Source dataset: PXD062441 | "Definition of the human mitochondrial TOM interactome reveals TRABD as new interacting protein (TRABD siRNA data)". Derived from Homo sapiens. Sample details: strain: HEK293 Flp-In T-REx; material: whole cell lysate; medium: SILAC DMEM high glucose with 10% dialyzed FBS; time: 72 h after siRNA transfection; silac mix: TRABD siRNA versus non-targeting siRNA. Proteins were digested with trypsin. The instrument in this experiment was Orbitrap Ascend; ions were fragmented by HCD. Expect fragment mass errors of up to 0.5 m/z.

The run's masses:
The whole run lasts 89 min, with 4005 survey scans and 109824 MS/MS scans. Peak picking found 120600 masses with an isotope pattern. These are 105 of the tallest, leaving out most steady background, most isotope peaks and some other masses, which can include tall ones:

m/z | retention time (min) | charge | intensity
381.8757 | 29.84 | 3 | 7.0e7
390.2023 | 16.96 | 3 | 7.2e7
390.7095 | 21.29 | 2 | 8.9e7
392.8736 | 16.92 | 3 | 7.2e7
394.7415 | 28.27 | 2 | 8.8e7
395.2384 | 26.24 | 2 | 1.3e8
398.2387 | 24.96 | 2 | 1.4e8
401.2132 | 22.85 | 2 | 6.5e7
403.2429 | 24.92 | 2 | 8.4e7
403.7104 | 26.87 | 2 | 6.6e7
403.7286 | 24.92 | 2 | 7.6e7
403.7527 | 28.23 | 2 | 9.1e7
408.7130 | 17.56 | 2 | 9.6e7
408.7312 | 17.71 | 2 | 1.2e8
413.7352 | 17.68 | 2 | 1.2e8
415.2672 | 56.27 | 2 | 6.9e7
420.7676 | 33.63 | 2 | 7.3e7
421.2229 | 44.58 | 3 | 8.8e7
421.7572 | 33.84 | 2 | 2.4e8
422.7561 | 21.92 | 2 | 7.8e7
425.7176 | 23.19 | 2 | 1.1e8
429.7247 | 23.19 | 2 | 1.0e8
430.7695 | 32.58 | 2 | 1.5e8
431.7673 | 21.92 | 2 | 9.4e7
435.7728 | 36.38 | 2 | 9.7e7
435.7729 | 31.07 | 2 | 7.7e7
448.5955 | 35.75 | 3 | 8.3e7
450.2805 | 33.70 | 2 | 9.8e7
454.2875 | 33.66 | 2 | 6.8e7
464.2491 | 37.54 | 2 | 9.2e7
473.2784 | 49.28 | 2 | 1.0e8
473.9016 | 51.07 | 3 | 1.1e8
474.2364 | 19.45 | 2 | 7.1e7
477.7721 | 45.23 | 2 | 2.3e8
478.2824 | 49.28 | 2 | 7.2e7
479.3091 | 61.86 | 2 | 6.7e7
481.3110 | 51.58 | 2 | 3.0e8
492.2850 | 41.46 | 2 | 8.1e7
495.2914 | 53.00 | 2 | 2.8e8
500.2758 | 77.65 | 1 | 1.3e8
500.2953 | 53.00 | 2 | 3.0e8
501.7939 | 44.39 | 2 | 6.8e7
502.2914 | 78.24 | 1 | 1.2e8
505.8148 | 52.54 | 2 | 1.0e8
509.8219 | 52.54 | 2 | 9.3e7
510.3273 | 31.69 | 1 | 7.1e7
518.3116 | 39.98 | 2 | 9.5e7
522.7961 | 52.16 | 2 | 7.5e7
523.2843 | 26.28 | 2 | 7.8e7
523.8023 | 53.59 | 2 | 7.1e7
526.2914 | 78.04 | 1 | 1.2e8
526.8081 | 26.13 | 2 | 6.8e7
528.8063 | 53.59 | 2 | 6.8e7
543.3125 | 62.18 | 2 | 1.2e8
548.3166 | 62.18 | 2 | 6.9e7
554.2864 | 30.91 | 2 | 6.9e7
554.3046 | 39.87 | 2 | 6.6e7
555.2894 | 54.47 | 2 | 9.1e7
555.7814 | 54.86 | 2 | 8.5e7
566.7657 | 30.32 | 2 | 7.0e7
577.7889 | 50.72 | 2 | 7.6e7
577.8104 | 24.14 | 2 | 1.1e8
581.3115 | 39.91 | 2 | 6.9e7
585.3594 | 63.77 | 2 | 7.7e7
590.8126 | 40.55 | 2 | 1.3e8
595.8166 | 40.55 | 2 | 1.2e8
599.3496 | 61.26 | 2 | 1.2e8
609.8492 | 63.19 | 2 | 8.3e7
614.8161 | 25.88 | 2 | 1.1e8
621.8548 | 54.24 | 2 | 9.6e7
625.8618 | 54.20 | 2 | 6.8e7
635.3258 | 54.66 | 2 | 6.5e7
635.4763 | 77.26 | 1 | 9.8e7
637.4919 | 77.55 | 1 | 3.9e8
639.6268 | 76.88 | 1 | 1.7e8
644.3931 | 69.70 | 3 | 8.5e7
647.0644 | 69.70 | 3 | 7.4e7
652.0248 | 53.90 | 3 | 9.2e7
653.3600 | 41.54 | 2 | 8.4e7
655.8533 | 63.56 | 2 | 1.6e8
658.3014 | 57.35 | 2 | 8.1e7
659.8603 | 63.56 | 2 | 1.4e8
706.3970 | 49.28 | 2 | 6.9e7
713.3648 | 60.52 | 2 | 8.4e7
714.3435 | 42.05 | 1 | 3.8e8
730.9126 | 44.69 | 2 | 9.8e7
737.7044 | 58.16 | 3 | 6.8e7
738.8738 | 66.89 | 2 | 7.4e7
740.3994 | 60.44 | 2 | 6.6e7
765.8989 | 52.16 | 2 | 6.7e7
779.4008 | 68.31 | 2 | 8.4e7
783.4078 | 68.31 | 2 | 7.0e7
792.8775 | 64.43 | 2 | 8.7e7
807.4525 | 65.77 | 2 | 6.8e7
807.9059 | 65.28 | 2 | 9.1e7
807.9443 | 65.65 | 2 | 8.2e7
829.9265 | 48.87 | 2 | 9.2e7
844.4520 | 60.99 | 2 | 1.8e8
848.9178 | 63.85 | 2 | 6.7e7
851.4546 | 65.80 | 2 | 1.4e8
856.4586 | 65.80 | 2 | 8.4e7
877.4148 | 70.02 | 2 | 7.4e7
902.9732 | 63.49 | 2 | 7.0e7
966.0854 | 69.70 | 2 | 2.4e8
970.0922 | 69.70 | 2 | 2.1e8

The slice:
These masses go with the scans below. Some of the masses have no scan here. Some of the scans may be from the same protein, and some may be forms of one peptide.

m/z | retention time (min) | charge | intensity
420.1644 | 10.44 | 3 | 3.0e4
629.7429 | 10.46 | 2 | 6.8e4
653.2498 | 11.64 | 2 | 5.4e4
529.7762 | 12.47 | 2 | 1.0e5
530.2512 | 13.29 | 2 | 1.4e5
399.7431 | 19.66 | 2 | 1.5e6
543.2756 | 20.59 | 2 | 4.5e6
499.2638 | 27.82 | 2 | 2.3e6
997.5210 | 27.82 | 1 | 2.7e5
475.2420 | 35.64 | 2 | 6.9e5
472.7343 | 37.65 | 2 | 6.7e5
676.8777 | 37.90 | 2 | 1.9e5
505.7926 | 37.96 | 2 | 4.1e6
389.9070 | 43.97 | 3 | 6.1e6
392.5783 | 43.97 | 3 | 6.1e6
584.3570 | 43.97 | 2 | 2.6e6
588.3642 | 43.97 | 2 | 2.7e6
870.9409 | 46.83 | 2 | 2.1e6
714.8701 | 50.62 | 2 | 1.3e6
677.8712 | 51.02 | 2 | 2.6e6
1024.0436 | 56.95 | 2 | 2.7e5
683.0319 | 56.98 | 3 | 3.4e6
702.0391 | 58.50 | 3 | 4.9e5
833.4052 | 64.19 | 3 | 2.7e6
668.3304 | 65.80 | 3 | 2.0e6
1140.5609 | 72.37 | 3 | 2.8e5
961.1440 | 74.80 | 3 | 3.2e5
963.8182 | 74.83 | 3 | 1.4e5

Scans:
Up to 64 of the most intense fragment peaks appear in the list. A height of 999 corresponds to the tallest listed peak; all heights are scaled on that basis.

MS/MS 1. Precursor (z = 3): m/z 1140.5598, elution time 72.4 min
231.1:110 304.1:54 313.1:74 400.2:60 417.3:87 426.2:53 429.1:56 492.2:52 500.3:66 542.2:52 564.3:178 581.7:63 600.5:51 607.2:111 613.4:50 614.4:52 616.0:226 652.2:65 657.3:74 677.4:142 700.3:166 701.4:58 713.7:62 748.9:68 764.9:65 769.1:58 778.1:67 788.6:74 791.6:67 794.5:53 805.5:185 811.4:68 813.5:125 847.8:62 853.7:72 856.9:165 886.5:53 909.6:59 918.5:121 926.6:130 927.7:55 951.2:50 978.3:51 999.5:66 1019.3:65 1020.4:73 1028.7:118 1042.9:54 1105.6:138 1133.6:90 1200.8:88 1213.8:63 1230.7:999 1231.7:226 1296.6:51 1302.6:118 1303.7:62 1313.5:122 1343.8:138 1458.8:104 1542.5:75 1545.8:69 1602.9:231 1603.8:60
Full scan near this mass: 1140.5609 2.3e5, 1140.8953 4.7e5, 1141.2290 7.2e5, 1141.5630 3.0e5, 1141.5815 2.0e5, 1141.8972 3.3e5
Fragment annotation: -
Interpretation: unidentified

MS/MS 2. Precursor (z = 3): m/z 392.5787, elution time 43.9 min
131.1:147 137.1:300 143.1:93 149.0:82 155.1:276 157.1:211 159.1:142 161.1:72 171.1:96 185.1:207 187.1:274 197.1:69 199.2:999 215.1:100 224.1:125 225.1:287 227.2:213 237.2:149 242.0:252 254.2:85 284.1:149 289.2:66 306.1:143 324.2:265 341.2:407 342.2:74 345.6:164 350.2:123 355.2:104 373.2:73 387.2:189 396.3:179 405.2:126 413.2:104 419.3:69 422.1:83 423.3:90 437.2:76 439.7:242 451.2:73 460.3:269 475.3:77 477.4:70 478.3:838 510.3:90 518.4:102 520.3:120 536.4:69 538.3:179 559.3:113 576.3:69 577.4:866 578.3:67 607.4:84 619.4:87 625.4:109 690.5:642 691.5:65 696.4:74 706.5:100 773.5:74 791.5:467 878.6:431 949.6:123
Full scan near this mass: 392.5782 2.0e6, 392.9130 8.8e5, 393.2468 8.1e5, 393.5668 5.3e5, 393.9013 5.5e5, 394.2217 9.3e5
Fragment annotation:
155.1 y1 +K[+8.0142]
254.2 y2 +V
341.2 y3 +S
171.1 y3++
478.3 y4 +H
577.4 y5 +V
289.2 y5++
690.5 y6 +L
791.5 y7 +T
396.3 y7++
878.6 y8 +S
439.7 y8++
949.6 y9 +A
475.3 y9++
355.2 y10+++ +L
227.2 b2 +LL
237.2 y2-NH3
324.2 y3-NH3
460.3 y4-H2O
559.3 y5-H2O
773.5 y7-H2O
199.2 a2
578.3 y5 13C
691.5 y6 13C
Interpretation: LLASTLVHSVK[+8.0142] [almost certain]
From: Bcl-2-associated transcription factor 1 (BCLAF1, Q9NYF8)

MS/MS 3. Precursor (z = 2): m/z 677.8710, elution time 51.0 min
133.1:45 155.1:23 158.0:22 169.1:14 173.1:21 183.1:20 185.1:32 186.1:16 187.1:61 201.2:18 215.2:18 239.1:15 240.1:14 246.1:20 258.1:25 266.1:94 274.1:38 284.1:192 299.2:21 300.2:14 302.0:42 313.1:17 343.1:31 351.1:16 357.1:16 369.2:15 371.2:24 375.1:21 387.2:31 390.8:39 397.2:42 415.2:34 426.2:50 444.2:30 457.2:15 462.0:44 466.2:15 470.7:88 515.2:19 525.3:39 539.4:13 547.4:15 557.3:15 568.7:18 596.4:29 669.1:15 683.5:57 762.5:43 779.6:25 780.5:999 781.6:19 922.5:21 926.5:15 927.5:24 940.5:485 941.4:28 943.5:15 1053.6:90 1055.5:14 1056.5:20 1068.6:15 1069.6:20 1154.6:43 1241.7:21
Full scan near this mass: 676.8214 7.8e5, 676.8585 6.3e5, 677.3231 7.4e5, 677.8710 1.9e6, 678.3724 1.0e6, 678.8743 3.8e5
Fragment annotation:
185.1 y1 +R[+10.0083]
313.1 y2 +Q
426.2 y3 +L
525.3 y4 +V
596.4 y5 +A
683.5 y6 +S
780.5 y7 +P
390.8 y7++
940.5 y8 +C[+57.0215]
470.7 y8++
1053.6 y9 +L
1154.6 y10 +T
1241.7 y11 +S
302.0 b3 +LST
415.2 b4 +L
762.5 y7-H2O
922.5 y8-H2O
183.1 b2-H2O
284.1 b3-H2O
397.2 b4-H2O
173.1 a2
274.1 a3
387.2 a4
781.6 y7 13C
941.4 y8 13C
Interpretation: LSTLC[+57.0215]PSAVLQR[+10.0083] [almost certain]
From: Cullin-associated NEDD8-dissociated protein 1 (CAND1, Q86VP6)

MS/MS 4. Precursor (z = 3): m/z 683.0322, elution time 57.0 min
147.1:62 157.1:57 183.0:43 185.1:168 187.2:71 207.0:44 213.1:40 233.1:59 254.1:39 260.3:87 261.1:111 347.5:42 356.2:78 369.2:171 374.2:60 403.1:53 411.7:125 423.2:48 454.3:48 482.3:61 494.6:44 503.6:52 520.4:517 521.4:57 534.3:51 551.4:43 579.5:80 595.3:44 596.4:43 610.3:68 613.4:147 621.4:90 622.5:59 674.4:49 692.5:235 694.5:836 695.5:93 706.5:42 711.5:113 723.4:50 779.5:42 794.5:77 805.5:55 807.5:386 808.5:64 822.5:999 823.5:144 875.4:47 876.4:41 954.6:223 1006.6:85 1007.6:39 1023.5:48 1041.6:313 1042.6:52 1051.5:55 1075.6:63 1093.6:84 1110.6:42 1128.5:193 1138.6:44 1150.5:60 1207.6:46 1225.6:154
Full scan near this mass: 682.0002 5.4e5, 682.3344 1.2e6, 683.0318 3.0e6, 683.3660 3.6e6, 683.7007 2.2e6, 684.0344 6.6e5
Fragment annotation:
147.1 y1 +K
260.3 y2 +I
423.2 y3 +Y
520.4 y4 +P
261.1 y4++
621.4 y5 +T
692.5 y6 +A
807.5 y7 +D
954.6 y8 +F
1041.6 y9 +S
1128.5 y10 +S
1225.6 y11 +P
613.4 y11++
213.1 b2 +VI
369.2 b3 +R
579.5 b5 +PL
694.5 b6 +D
822.5 b7 +Q
411.7 b7++
1006.6 b9 +PS
1093.6 b10 +S
674.4 y6-H2O
1023.5 y9-H2O
1110.6 y10-H2O
1207.6 y11-H2O
805.5 b7-NH3
1075.6 b10-H2O
794.5 a7
185.1 b3++ or a2
695.5 b6 13C
808.5 y7 13C
823.5 b7 13C
1007.6 b9 13C
1042.6 y9 13C
Interpretation: VIRPLDQPSSFDATPYIK [almost certain]
From: Cullin-associated NEDD8-dissociated protein 1 (CAND1, Q86VP6)

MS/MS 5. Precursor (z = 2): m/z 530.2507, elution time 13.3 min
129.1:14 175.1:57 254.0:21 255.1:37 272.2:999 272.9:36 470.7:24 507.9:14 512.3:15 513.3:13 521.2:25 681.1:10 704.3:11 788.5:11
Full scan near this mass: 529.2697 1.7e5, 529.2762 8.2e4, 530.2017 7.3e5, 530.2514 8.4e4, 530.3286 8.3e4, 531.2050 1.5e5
Fragment annotation: -
Interpretation: unidentified

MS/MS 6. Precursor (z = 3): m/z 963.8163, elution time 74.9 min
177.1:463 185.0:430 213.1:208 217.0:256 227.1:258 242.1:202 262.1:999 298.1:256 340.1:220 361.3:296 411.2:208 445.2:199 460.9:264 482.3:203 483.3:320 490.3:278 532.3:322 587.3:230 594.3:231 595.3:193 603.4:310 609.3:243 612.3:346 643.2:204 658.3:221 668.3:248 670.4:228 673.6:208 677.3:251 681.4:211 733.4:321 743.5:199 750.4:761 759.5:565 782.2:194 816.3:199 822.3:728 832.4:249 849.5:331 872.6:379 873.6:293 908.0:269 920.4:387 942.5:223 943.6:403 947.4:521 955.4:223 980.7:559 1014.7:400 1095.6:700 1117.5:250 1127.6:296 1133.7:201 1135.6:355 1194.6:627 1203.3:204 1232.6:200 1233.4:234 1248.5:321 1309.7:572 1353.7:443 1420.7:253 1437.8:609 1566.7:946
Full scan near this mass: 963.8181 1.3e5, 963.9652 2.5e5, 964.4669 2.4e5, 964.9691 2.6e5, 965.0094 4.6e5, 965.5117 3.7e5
Fragment annotation:
483.3 y4
242.1 y4++
612.3 y5 +E
759.5 y6 +F
872.6 y7 +I
943.6 y8 +A
1014.7 y9 +A
1127.6 y10 +L
1353.7 y12 +PE
677.3 y12++
942.5 y17++
185.0 b2 +SP
298.1 b3 +L
920.4 b8
460.9 b8++
1135.6 b10 +SQ
1248.5 b11 +I
594.3 y5-H2O
411.2 b4-H2O
1117.5 b10-H2O
668.3 b12++ or y12-H2O++
Interpretation: SPLMSEFQSQISSNPELAAIFESIQK[+8.0142] [almost certain]
From: Cullin-associated NEDD8-dissociated protein 1 (CAND1, Q86VP6)

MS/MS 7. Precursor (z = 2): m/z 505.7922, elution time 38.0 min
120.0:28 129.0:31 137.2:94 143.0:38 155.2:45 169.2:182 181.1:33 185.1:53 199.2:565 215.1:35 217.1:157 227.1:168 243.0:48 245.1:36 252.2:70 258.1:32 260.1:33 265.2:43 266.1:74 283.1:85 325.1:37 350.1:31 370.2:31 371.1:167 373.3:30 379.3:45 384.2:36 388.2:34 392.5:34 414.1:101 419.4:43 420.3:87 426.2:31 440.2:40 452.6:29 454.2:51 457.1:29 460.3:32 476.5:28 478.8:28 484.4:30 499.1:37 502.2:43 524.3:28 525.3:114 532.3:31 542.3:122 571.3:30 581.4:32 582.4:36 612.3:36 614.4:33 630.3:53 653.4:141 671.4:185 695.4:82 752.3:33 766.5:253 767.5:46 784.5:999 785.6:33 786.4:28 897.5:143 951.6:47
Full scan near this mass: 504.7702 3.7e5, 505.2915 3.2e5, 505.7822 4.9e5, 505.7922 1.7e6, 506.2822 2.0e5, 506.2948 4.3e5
Fragment annotation:
155.2 y1 +K[+8.0142]
283.1 y2 +Q
414.1 y3 +M
542.3 y4 +Q
671.4 y5 +E
784.5 y6 +L
897.5 y7 +I
227.1 b2 +LI
137.2 y1-H2O
265.2 y2-H2O
525.3 y4-NH3
653.4 y5-H2O
766.5 y6-H2O
199.2 a2
785.6 y6 13C
Interpretation: LILEQMQK[+8.0142] [almost certain]
From: Stress-induced-phosphoprotein 1 (STIP1, P31948)

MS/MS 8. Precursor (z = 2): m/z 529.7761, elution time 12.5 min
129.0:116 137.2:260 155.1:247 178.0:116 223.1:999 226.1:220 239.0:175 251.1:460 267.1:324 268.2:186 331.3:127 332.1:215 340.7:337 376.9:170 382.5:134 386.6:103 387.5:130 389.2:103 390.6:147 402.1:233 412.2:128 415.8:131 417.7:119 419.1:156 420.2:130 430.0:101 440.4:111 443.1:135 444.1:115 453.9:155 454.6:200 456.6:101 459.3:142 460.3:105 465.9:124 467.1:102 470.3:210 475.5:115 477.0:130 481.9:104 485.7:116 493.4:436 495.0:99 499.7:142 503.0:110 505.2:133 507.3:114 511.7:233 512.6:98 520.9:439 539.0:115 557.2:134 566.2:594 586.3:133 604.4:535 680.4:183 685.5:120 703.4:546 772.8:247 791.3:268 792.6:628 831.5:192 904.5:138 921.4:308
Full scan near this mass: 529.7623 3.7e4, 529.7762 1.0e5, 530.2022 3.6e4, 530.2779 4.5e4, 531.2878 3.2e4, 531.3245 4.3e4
Fragment annotation:
155.1 y1 +K[+8.0142]
268.2 y2 +L
493.4 y4 +PQ
792.6 y7 +ANN
921.4 y8 +E
267.1 b2 +HE
566.2 b5 +ANN
791.3 b7 +PQ
251.1 y2-NH3
904.5 b8 or y8-NH3
520.9 p-H2O++
Interpretation: HEANNPQLK[+8.0142] [almost certain]
From: Stress-induced-phosphoprotein 1 (STIP1, P31948)

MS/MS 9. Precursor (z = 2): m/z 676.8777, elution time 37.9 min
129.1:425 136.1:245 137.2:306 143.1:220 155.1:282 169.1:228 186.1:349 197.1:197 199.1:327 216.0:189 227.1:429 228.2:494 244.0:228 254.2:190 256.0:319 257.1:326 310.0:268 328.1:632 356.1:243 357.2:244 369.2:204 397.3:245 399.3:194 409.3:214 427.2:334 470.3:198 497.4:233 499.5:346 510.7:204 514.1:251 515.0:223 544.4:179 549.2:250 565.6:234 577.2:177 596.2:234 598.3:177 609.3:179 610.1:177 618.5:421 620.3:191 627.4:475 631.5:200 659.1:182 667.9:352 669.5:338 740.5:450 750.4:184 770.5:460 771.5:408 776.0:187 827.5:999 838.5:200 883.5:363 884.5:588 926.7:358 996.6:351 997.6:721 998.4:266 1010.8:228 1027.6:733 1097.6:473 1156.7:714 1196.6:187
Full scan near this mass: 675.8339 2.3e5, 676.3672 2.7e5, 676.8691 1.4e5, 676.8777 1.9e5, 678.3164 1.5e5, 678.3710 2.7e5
Fragment annotation:
155.1 y1 +K[+8.0142]
369.2 y3 +TI
497.4 y4 +Q
598.3 y5 +T
669.5 y6 +A
740.5 y7 +A
827.5 y8 +S
926.7 y9 +V
1027.6 y10 +T
1156.7 y11 +E
627.4 y12++ +P
197.1 b2 +VP
427.2 b4 +ET
137.2 y1-H2O
409.3 b4-H2O
838.5 b9-H2O
169.1 a2
399.3 a4
667.9 p-H2O++
Interpretation: VPETVSAATQTIK[+8.0142] [almost certain]
From: TP53-binding protein 1 (TP53BP1, Q12888)

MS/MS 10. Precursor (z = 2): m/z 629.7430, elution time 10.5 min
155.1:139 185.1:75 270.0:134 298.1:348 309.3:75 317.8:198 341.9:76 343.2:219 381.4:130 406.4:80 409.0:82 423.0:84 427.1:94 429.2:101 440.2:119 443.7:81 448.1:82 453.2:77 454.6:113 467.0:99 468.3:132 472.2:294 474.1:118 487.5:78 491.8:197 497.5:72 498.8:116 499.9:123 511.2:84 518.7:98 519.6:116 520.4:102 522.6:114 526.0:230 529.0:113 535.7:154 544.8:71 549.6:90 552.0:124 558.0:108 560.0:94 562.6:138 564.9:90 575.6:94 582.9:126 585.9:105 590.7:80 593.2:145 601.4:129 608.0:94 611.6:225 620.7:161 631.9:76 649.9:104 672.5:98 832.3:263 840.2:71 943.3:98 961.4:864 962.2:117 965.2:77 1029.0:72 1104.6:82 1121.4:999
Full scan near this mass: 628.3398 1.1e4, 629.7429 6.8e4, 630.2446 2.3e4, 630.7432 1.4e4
Fragment annotation:
185.1 y1 +R[+10.0083]
343.2 y3 +GT
472.2 y4 +E
601.4 y5 +E
672.5 y6 +A
832.3 y7 +C[+57.0215]
961.4 y8 +E
1121.4 y9 +C[+57.0215]
298.1 b2 +HC[+57.0215]
427.1 b3 +E
620.7 p-H2O++
Interpretation: HC[+57.0215]EC[+57.0215]AEEGTR[+10.0083] [almost certain]
From: Cullin-associated NEDD8-dissociated protein 1 (CAND1, Q86VP6)

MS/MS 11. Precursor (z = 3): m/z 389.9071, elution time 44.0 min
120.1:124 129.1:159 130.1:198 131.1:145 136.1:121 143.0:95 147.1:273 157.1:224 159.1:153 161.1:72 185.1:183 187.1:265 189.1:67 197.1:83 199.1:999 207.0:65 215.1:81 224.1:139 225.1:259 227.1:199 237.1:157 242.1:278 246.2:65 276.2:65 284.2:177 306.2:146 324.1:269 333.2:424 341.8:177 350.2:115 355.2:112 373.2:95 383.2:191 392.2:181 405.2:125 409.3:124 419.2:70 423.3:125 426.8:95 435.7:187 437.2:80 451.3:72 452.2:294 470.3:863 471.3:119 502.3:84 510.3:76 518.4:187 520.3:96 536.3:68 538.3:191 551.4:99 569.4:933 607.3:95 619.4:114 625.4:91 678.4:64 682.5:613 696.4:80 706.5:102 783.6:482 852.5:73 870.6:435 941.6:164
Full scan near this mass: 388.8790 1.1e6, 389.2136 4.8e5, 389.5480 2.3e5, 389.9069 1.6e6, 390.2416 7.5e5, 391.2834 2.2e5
Compared with scan 2, this peptide measures about 8.01 Da lighter. Shifted by that mass: that scan's y1 to 147.1, y2 to 246.2, y3 to 333.2, y4 to 470.3, y5 to 569.4.
Fragment annotation:
147.1 y1 +K
246.2 y2 +V
333.2 y3 +S
470.3 y4 +H
569.4 y5 +V
682.5 y6 +L
341.8 y6++
783.6 y7 +T
392.2 y7++
870.6 y8 +S
941.6 y9 +A
129.1 y1-H2O
452.2 y4-H2O
276.2 y5-H2O++
852.5 y8-H2O
409.3 b8-H2O++
502.3 b10-H2O++
199.1 a2
Interpretation: LLASTLVHSVK [almost certain]
From: Bcl-2-associated transcription factor 1 (BCLAF1, Q9NYF8)

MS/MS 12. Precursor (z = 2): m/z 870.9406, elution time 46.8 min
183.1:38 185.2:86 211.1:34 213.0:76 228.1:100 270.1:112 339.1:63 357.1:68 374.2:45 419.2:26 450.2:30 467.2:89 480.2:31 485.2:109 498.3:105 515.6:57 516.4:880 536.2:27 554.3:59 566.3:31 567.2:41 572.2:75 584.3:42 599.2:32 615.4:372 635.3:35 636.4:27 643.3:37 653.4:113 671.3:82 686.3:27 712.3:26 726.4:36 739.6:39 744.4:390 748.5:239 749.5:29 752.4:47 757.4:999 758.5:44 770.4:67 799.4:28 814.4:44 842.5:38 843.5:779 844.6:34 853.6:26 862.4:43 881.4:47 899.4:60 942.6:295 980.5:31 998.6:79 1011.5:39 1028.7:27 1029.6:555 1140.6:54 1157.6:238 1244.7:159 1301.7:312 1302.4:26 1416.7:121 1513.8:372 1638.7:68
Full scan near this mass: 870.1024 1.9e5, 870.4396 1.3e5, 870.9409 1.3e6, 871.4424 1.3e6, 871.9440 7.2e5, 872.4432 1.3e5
Fragment annotation:
185.2 y1 +R[+10.0083]
419.2 y3 +YA
516.4 y4 +P
615.4 y5 +V
744.4 y6 +E
843.5 y7 +V
942.6 y8 +V
1029.6 y9 +S
1157.6 y10 +Q
1244.7 y11 +S
1301.7 y12 +G
1416.7 y13 +D
1513.8 y14 +P
757.4 y14++
814.4 y15++ +N
228.1 b2 +IN
584.3 b6
712.3 b7 +Q
799.4 b8 +S
498.3 y4-H2O
726.4 y6-H2O
1011.5 y9-H2O
1140.6 y10-NH3
748.5 y14-H2O++
211.1 b2-NH3
480.2 b5-NH3
566.3 b6-H2O
567.2 b6-NH3
881.4 b9-NH3
980.5 b10-NH3
844.6 y7 13C
Interpretation: INPDGSQSVVEVPYAR[+10.0083] [almost certain]
From: Protein canopy homolog 2 (CNPY2, Q9Y2B0)

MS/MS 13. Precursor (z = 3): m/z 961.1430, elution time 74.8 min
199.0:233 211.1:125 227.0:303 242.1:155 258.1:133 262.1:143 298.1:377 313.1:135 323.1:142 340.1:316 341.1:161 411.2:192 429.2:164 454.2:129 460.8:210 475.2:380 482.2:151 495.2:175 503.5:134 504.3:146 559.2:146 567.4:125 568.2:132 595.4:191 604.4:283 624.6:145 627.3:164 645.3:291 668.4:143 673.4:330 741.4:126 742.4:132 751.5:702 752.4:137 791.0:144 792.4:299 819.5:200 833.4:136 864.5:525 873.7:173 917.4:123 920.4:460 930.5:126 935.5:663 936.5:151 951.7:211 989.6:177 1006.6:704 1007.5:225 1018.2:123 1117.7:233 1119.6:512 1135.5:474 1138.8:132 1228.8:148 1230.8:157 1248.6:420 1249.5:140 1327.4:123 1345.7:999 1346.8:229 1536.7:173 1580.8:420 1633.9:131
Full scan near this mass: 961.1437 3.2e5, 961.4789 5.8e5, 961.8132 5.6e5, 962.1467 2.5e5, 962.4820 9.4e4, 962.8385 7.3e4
Compared with scan 6, this peptide measures about 8.02 Da lighter. Shared peaks include scan 6's b3, b8, b8++ and b10. Moved by the same mass: that scan's y4 to 475.2, y5 to 604.4, y6 to 751.5, y7 to 864.5, y8 to 935.5.
Fragment annotation:
475.2 y4
604.4 y5 +E
751.5 y6 +F
864.5 y7 +I
935.5 y8 +A
1006.6 y9 +A
1119.6 y10 +L
1345.7 y12 +PE
673.4 y12++
1633.9 y15 +SSN
298.1 b3 +SPL
429.2 b4 +M
645.3 b6 +SE
323.1 b6++
792.4 b7 +F
920.4 b8 +Q
460.8 b8++
1135.5 b10 +SQ
668.4 b12++ +IS
1536.7 b14 +SN
258.1 y2-NH3
411.2 b4-H2O
627.3 b6-H2O
1248.6 b11 or y11
752.4 y6 13C
936.5 y8 13C
1346.8 y12 13C
Interpretation: SPLMSEFQSQISSNPELAAIFESIQK [almost certain]
From: Cullin-associated NEDD8-dissociated protein 1 (CAND1, Q86VP6)

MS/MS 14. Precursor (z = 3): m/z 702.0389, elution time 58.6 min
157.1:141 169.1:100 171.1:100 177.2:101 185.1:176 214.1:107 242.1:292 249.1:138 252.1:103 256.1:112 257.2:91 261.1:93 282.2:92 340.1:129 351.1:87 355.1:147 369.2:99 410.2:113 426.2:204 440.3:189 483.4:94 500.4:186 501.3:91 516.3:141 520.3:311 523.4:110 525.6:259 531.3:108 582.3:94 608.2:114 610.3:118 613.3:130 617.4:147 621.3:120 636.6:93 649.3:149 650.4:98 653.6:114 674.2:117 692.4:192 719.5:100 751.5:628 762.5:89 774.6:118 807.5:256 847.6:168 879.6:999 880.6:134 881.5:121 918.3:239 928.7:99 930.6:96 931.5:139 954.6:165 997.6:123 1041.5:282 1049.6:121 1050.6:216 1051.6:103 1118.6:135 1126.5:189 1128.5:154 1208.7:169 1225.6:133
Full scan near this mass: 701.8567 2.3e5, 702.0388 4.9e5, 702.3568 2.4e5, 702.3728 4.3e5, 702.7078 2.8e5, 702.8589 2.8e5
Compared with scan 4, this peptide measures about 57.02 Da heavier. The peaks in common include scan 4's y5, y6, y7, y8, y9, y10, y11 and y11++. Shifted by that mass, divided by the ion's charge: scan 4's b3 to 426.2, b5 to 636.6, b6 to 751.5, b7 to 879.6, b7++ to 440.3.
Fragment annotation:
520.3 y4
621.3 y5 +T
692.4 y6 +A
807.5 y7 +D
954.6 y8 +F
1041.5 y9 +S
1128.5 y10 +S
1225.6 y11 +P
613.3 y11++
918.3 y16++
157.1 b1 +[+57.0215]-V
426.2 b3 +IR
636.6 b5 +PL
751.5 b6 +D
879.6 b7 +Q
440.3 b7++
649.3 b11++
523.4 b4 or b9-H2O++
880.6 b7 13C
Interpretation: [+57.0215]-VIRPLDQPSSFDATPYIK [highly likely]
From: Cullin-associated NEDD8-dissociated protein 1 (CAND1, Q86VP6)

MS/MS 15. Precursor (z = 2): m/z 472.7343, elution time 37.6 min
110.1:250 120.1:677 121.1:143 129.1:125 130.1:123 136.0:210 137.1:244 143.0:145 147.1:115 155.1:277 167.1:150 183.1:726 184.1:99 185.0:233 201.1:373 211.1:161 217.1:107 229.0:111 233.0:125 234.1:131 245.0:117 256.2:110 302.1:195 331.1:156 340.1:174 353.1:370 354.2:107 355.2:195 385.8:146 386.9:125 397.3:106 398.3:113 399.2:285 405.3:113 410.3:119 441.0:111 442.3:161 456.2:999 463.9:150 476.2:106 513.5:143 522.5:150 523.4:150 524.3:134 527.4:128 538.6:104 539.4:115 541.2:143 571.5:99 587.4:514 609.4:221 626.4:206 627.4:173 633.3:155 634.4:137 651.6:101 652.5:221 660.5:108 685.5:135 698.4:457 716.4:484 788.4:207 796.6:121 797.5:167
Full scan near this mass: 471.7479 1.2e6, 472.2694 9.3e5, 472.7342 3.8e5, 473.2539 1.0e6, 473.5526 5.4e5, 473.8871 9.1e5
Fragment annotation:
155.1 y1 +K[+8.0142]
302.1 y2 +F
399.2 y3 +P
456.2 y4 +G
587.4 y5 +M
716.4 y6 +E
229.0 b2 +EV
137.1 y1-H2O
211.1 b2-H2O
340.1 b3-H2O
201.1 a2
463.9 p-H2O++
120.1 imm(F)
Interpretation: EVEMGPFK[+8.0142] [almost certain]
From: Cullin-associated NEDD8-dissociated protein 1 (CAND1, Q86VP6) (or a close relative)

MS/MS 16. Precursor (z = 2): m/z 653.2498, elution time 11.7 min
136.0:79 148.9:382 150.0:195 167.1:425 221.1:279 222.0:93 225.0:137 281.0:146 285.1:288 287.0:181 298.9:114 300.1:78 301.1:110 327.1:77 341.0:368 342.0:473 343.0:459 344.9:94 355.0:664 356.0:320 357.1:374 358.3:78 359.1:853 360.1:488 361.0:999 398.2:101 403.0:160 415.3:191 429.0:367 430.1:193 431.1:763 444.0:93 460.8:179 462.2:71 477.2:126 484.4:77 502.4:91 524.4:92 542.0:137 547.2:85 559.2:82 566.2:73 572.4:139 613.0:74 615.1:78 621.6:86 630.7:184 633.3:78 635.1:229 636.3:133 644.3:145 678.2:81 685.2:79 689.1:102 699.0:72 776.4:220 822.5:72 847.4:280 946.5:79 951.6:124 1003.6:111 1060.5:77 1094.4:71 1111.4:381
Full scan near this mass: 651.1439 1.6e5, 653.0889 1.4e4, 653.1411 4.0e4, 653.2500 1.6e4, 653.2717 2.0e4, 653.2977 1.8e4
Fragment annotation:
462.2 y4
822.5 y7 +C[+57.0215]AE
951.6 y8 +E
1111.4 y9 +C[+57.0215]
355.0 b2 +H[+57.0215]C[+57.0215]
566.2 b9++
1094.4 y9-NH3
167.1 a1
327.1 a2
Interpretation: H[+57.0215]C[+57.0215]EC[+57.0215]AEEGTR [more likely than not]; or [+57.0215]-HC[+57.0215]EC[+57.0215]AEEGTR [less likely]
These differ only in where the modification sits.
From: Cullin-associated NEDD8-dissociated protein 1 (CAND1, Q86VP6)

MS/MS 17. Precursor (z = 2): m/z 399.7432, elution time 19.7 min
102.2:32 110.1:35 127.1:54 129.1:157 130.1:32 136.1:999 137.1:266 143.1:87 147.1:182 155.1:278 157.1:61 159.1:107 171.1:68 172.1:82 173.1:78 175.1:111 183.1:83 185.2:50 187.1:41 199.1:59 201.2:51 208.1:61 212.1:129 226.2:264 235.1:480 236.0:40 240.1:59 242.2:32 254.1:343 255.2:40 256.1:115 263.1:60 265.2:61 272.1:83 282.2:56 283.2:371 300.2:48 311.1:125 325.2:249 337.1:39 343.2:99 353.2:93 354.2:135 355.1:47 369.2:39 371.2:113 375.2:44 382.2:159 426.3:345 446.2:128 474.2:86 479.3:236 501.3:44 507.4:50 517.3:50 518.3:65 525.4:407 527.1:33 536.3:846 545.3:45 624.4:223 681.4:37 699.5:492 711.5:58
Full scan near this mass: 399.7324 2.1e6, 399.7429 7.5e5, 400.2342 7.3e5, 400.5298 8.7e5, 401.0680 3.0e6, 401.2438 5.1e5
Fragment annotation:
155.1 y1 +K[+8.0142]
254.1 y2 +V
325.2 y3 +A
426.3 y4 +T
525.4 y5 +V
624.4 y6 +V
711.5 y7 +S
175.1 b2 +SS
474.2 b5 +VVT
545.3 b6 +A
507.4 y5-H2O
157.1 b2-H2O
256.1 b3-H2O
147.1 a2
517.3 a6
Interpretation: SSVVTAVK[+8.0142] [almost certain]
From: Cullin-associated NEDD8-dissociated protein 1 (CAND1, Q86VP6)

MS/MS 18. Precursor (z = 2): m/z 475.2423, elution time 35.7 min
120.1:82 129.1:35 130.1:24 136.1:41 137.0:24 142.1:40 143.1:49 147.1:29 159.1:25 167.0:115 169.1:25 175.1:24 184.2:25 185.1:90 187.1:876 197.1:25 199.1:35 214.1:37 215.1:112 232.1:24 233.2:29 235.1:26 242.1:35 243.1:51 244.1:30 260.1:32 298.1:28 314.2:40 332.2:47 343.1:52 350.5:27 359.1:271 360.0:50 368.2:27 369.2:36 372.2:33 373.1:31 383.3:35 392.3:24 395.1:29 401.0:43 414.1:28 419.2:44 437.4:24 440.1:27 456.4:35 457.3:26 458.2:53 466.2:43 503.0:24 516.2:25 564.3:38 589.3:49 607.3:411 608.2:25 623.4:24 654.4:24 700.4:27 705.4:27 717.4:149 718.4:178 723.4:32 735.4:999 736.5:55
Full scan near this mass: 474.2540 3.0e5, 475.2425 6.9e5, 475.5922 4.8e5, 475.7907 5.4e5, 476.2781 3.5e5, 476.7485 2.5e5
Fragment annotation:
185.1 y1 +R[+10.0083]
332.2 y2 +F
419.2 y3 +S
607.3 y5 +MG
735.4 y6 +Q
215.1 b2 +TI
343.1 b3 +Q
167.0 y1-H2O
314.2 y2-H2O
458.2 y4-H2O
589.3 y5-H2O
717.4 y6-H2O
718.4 y6-NH3
359.1 y6-H2O++
197.1 b2-H2O
187.1 a2
120.1 imm(F)
608.2 y5 13C
736.5 y6 13C
Interpretation: TIQMGSFR[+10.0083] [almost certain]
From: Protein canopy homolog 2 (CNPY2, Q9Y2B0)

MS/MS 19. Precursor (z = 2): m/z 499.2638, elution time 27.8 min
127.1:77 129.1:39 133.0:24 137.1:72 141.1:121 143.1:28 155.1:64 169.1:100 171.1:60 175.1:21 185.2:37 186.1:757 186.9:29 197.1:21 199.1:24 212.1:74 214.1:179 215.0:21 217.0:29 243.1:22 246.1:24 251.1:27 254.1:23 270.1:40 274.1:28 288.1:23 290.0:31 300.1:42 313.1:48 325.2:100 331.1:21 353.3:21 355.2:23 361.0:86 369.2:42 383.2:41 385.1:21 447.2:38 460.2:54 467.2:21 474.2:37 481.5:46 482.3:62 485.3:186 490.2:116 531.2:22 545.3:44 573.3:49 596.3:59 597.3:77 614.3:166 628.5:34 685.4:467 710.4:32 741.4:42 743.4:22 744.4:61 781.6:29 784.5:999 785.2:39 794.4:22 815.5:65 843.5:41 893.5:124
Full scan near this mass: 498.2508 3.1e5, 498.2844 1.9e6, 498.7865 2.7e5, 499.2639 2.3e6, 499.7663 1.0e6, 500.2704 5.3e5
Fragment annotation:
155.1 y1 +K[+8.0142]
212.1 y2 +G
325.2 y3 +L
485.3 y4 +C[+57.0215]
614.3 y5 +E
685.4 y6 +A
784.5 y7 +V
214.1 b2 +NV
313.1 b3 +V
843.5 b8
137.1 y1-H2O
596.3 y5-H2O
597.3 y5-NH3
197.1 b2-NH3
186.1 a2
490.2 p-H2O++
Interpretation: NVVAEC[+57.0215]LGK[+8.0142] [almost certain]
From: Cullin-associated NEDD8-dissociated protein 1 (CAND1, Q86VP6)

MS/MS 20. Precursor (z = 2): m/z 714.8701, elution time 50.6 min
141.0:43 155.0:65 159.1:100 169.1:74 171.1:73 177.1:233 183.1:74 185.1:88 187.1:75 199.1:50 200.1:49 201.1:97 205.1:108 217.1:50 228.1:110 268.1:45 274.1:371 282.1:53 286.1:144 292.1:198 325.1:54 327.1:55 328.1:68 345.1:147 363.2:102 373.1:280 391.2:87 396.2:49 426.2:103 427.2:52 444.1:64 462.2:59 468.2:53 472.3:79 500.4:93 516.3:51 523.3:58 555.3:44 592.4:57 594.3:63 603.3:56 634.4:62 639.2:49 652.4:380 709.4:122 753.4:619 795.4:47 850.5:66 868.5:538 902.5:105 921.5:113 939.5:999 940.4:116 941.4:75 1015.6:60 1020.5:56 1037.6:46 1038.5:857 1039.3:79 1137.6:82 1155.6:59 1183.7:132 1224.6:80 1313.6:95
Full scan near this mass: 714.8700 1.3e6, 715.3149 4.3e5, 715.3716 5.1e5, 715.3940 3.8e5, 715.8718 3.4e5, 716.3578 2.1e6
Fragment annotation:
185.1 y1 +R[+10.0083]
426.2 y3 +LQ
555.3 y4 +E
652.4 y5 +P
753.4 y6 +T
868.5 y7 +D
939.5 y8 +A
1038.5 y9 +V
1137.6 y10 +V
1224.6 y11 +S
205.1 b2 +GF
292.1 b3 +S
391.2 b4 +V
634.4 y5-H2O
850.5 y7-H2O
921.5 y8-H2O
1020.5 y9-H2O
187.1 b2-H2O
274.1 b3-H2O
373.1 b4-H2O
472.3 b5-H2O
177.1 a2
363.2 a4
940.4 y8 13C
Interpretation: GFSVVADTPELQR[+10.0083] [almost certain]
From: LIM and SH3 domain protein 1 (LASP1, Q14847)

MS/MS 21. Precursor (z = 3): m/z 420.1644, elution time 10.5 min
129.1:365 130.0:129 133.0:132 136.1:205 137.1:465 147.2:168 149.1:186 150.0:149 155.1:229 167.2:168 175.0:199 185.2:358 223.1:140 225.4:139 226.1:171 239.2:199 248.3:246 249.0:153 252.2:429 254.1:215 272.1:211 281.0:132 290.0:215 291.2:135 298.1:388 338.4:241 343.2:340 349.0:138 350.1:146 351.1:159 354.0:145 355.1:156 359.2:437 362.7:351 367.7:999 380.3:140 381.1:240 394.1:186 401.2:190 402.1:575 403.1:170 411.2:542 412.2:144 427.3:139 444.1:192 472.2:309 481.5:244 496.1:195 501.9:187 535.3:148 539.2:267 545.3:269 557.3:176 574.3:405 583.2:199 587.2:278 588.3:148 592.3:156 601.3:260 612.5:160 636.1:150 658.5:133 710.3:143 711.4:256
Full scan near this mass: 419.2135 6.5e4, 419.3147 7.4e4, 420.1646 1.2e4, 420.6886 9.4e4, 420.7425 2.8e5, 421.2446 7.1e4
Same neutral mass as scan 10, in a different charge state and at about the same time. Recurring here: that scan's b2, y1, y3, y4 and y5.
Fragment annotation:
185.2 y1 +R[+10.0083]
343.2 y3 +GT
472.2 y4 +E
601.3 y5 +E
481.5 y8++ +EC[+57.0215]A
298.1 b2 +HC[+57.0215]
587.2 b4 +EC[+57.0215]
394.1 b6++ +AE
Interpretation: HC[+57.0215]EC[+57.0215]AEEGTR[+10.0083] [more likely than not]
From: Cullin-associated NEDD8-dissociated protein 1 (CAND1, Q86VP6), if the peptide is right

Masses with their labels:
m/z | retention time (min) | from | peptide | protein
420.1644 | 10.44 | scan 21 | HC[+57.0215]EC[+57.0215]AEEGTR[+10.0083] (uncertain) | CAND1, if the peptide is right
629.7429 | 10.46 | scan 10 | HC[+57.0215]EC[+57.0215]AEEGTR[+10.0083] | CAND1
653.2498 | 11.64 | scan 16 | H[+57.0215]C[+57.0215]EC[+57.0215]AEEGTR (site uncertain) | CAND1
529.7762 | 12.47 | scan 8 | HEANNPQLK[+8.0142] | STIP1
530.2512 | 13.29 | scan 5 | unlabelled | -
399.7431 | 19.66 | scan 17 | SSVVTAVK[+8.0142] | CAND1
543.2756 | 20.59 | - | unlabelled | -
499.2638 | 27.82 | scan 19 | NVVAEC[+57.0215]LGK[+8.0142] | CAND1
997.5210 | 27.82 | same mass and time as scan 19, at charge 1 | NVVAEC[+57.0215]LGK[+8.0142] | CAND1
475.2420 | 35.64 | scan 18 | TIQMGSFR[+10.0083] | CNPY2
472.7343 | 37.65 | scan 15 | EVEMGPFK[+8.0142] | CAND1 (or a close relative)
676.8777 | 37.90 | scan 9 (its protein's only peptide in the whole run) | VPETVSAATQTIK[+8.0142] | TP53BP1 (rests on one peptide)
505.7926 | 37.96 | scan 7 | LILEQMQK[+8.0142] | STIP1
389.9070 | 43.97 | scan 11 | LLASTLVHSVK | BCLAF1
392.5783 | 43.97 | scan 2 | LLASTLVHSVK[+8.0142] | BCLAF1
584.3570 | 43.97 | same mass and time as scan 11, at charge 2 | LLASTLVHSVK | BCLAF1
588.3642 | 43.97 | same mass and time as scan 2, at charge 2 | LLASTLVHSVK[+8.0142] | BCLAF1
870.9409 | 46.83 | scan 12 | INPDGSQSVVEVPYAR[+10.0083] | CNPY2
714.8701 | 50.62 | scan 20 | GFSVVADTPELQR[+10.0083] | LASP1
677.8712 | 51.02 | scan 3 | LSTLC[+57.0215]PSAVLQR[+10.0083] | CAND1
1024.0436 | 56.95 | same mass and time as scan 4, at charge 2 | VIRPLDQPSSFDATPYIK | CAND1
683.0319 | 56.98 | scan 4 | VIRPLDQPSSFDATPYIK | CAND1
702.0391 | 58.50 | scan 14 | [+57.0215]-VIRPLDQPSSFDATPYIK | CAND1
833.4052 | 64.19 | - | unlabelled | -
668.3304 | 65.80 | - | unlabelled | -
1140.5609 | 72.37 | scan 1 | unlabelled | -
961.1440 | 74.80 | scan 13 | SPLMSEFQSQISSNPELAAIFESIQK | CAND1
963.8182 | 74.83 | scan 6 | SPLMSEFQSQISSNPELAAIFESIQK[+8.0142] | CAND1

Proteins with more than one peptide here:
- Scans 3, 4, 6, 10, 13, 14, 15, 16, 17 and 19: 7 peptides of Cullin-associated NEDD8-dissociated protein 1 (CAND1, Q86VP6). These scans cover residues 549-566, 939-957, 983-990, 1065-1072, 1130-1141 and 1192-1217 of its 1230 residues. 1 of the peptides could also come from a close relative. Scan 21 may belong here too.
- Scans 7 and 8: 2 peptides of Stress-induced-phosphoprotein 1 (STIP1, P31948). These scans cover residues 101-109 and 506-513 of its 543 residues.
- Scans 12 and 18: 2 peptides of Protein canopy homolog 2 (CNPY2, Q9Y2B0). These scans cover residues 50-73 of its 182 residues.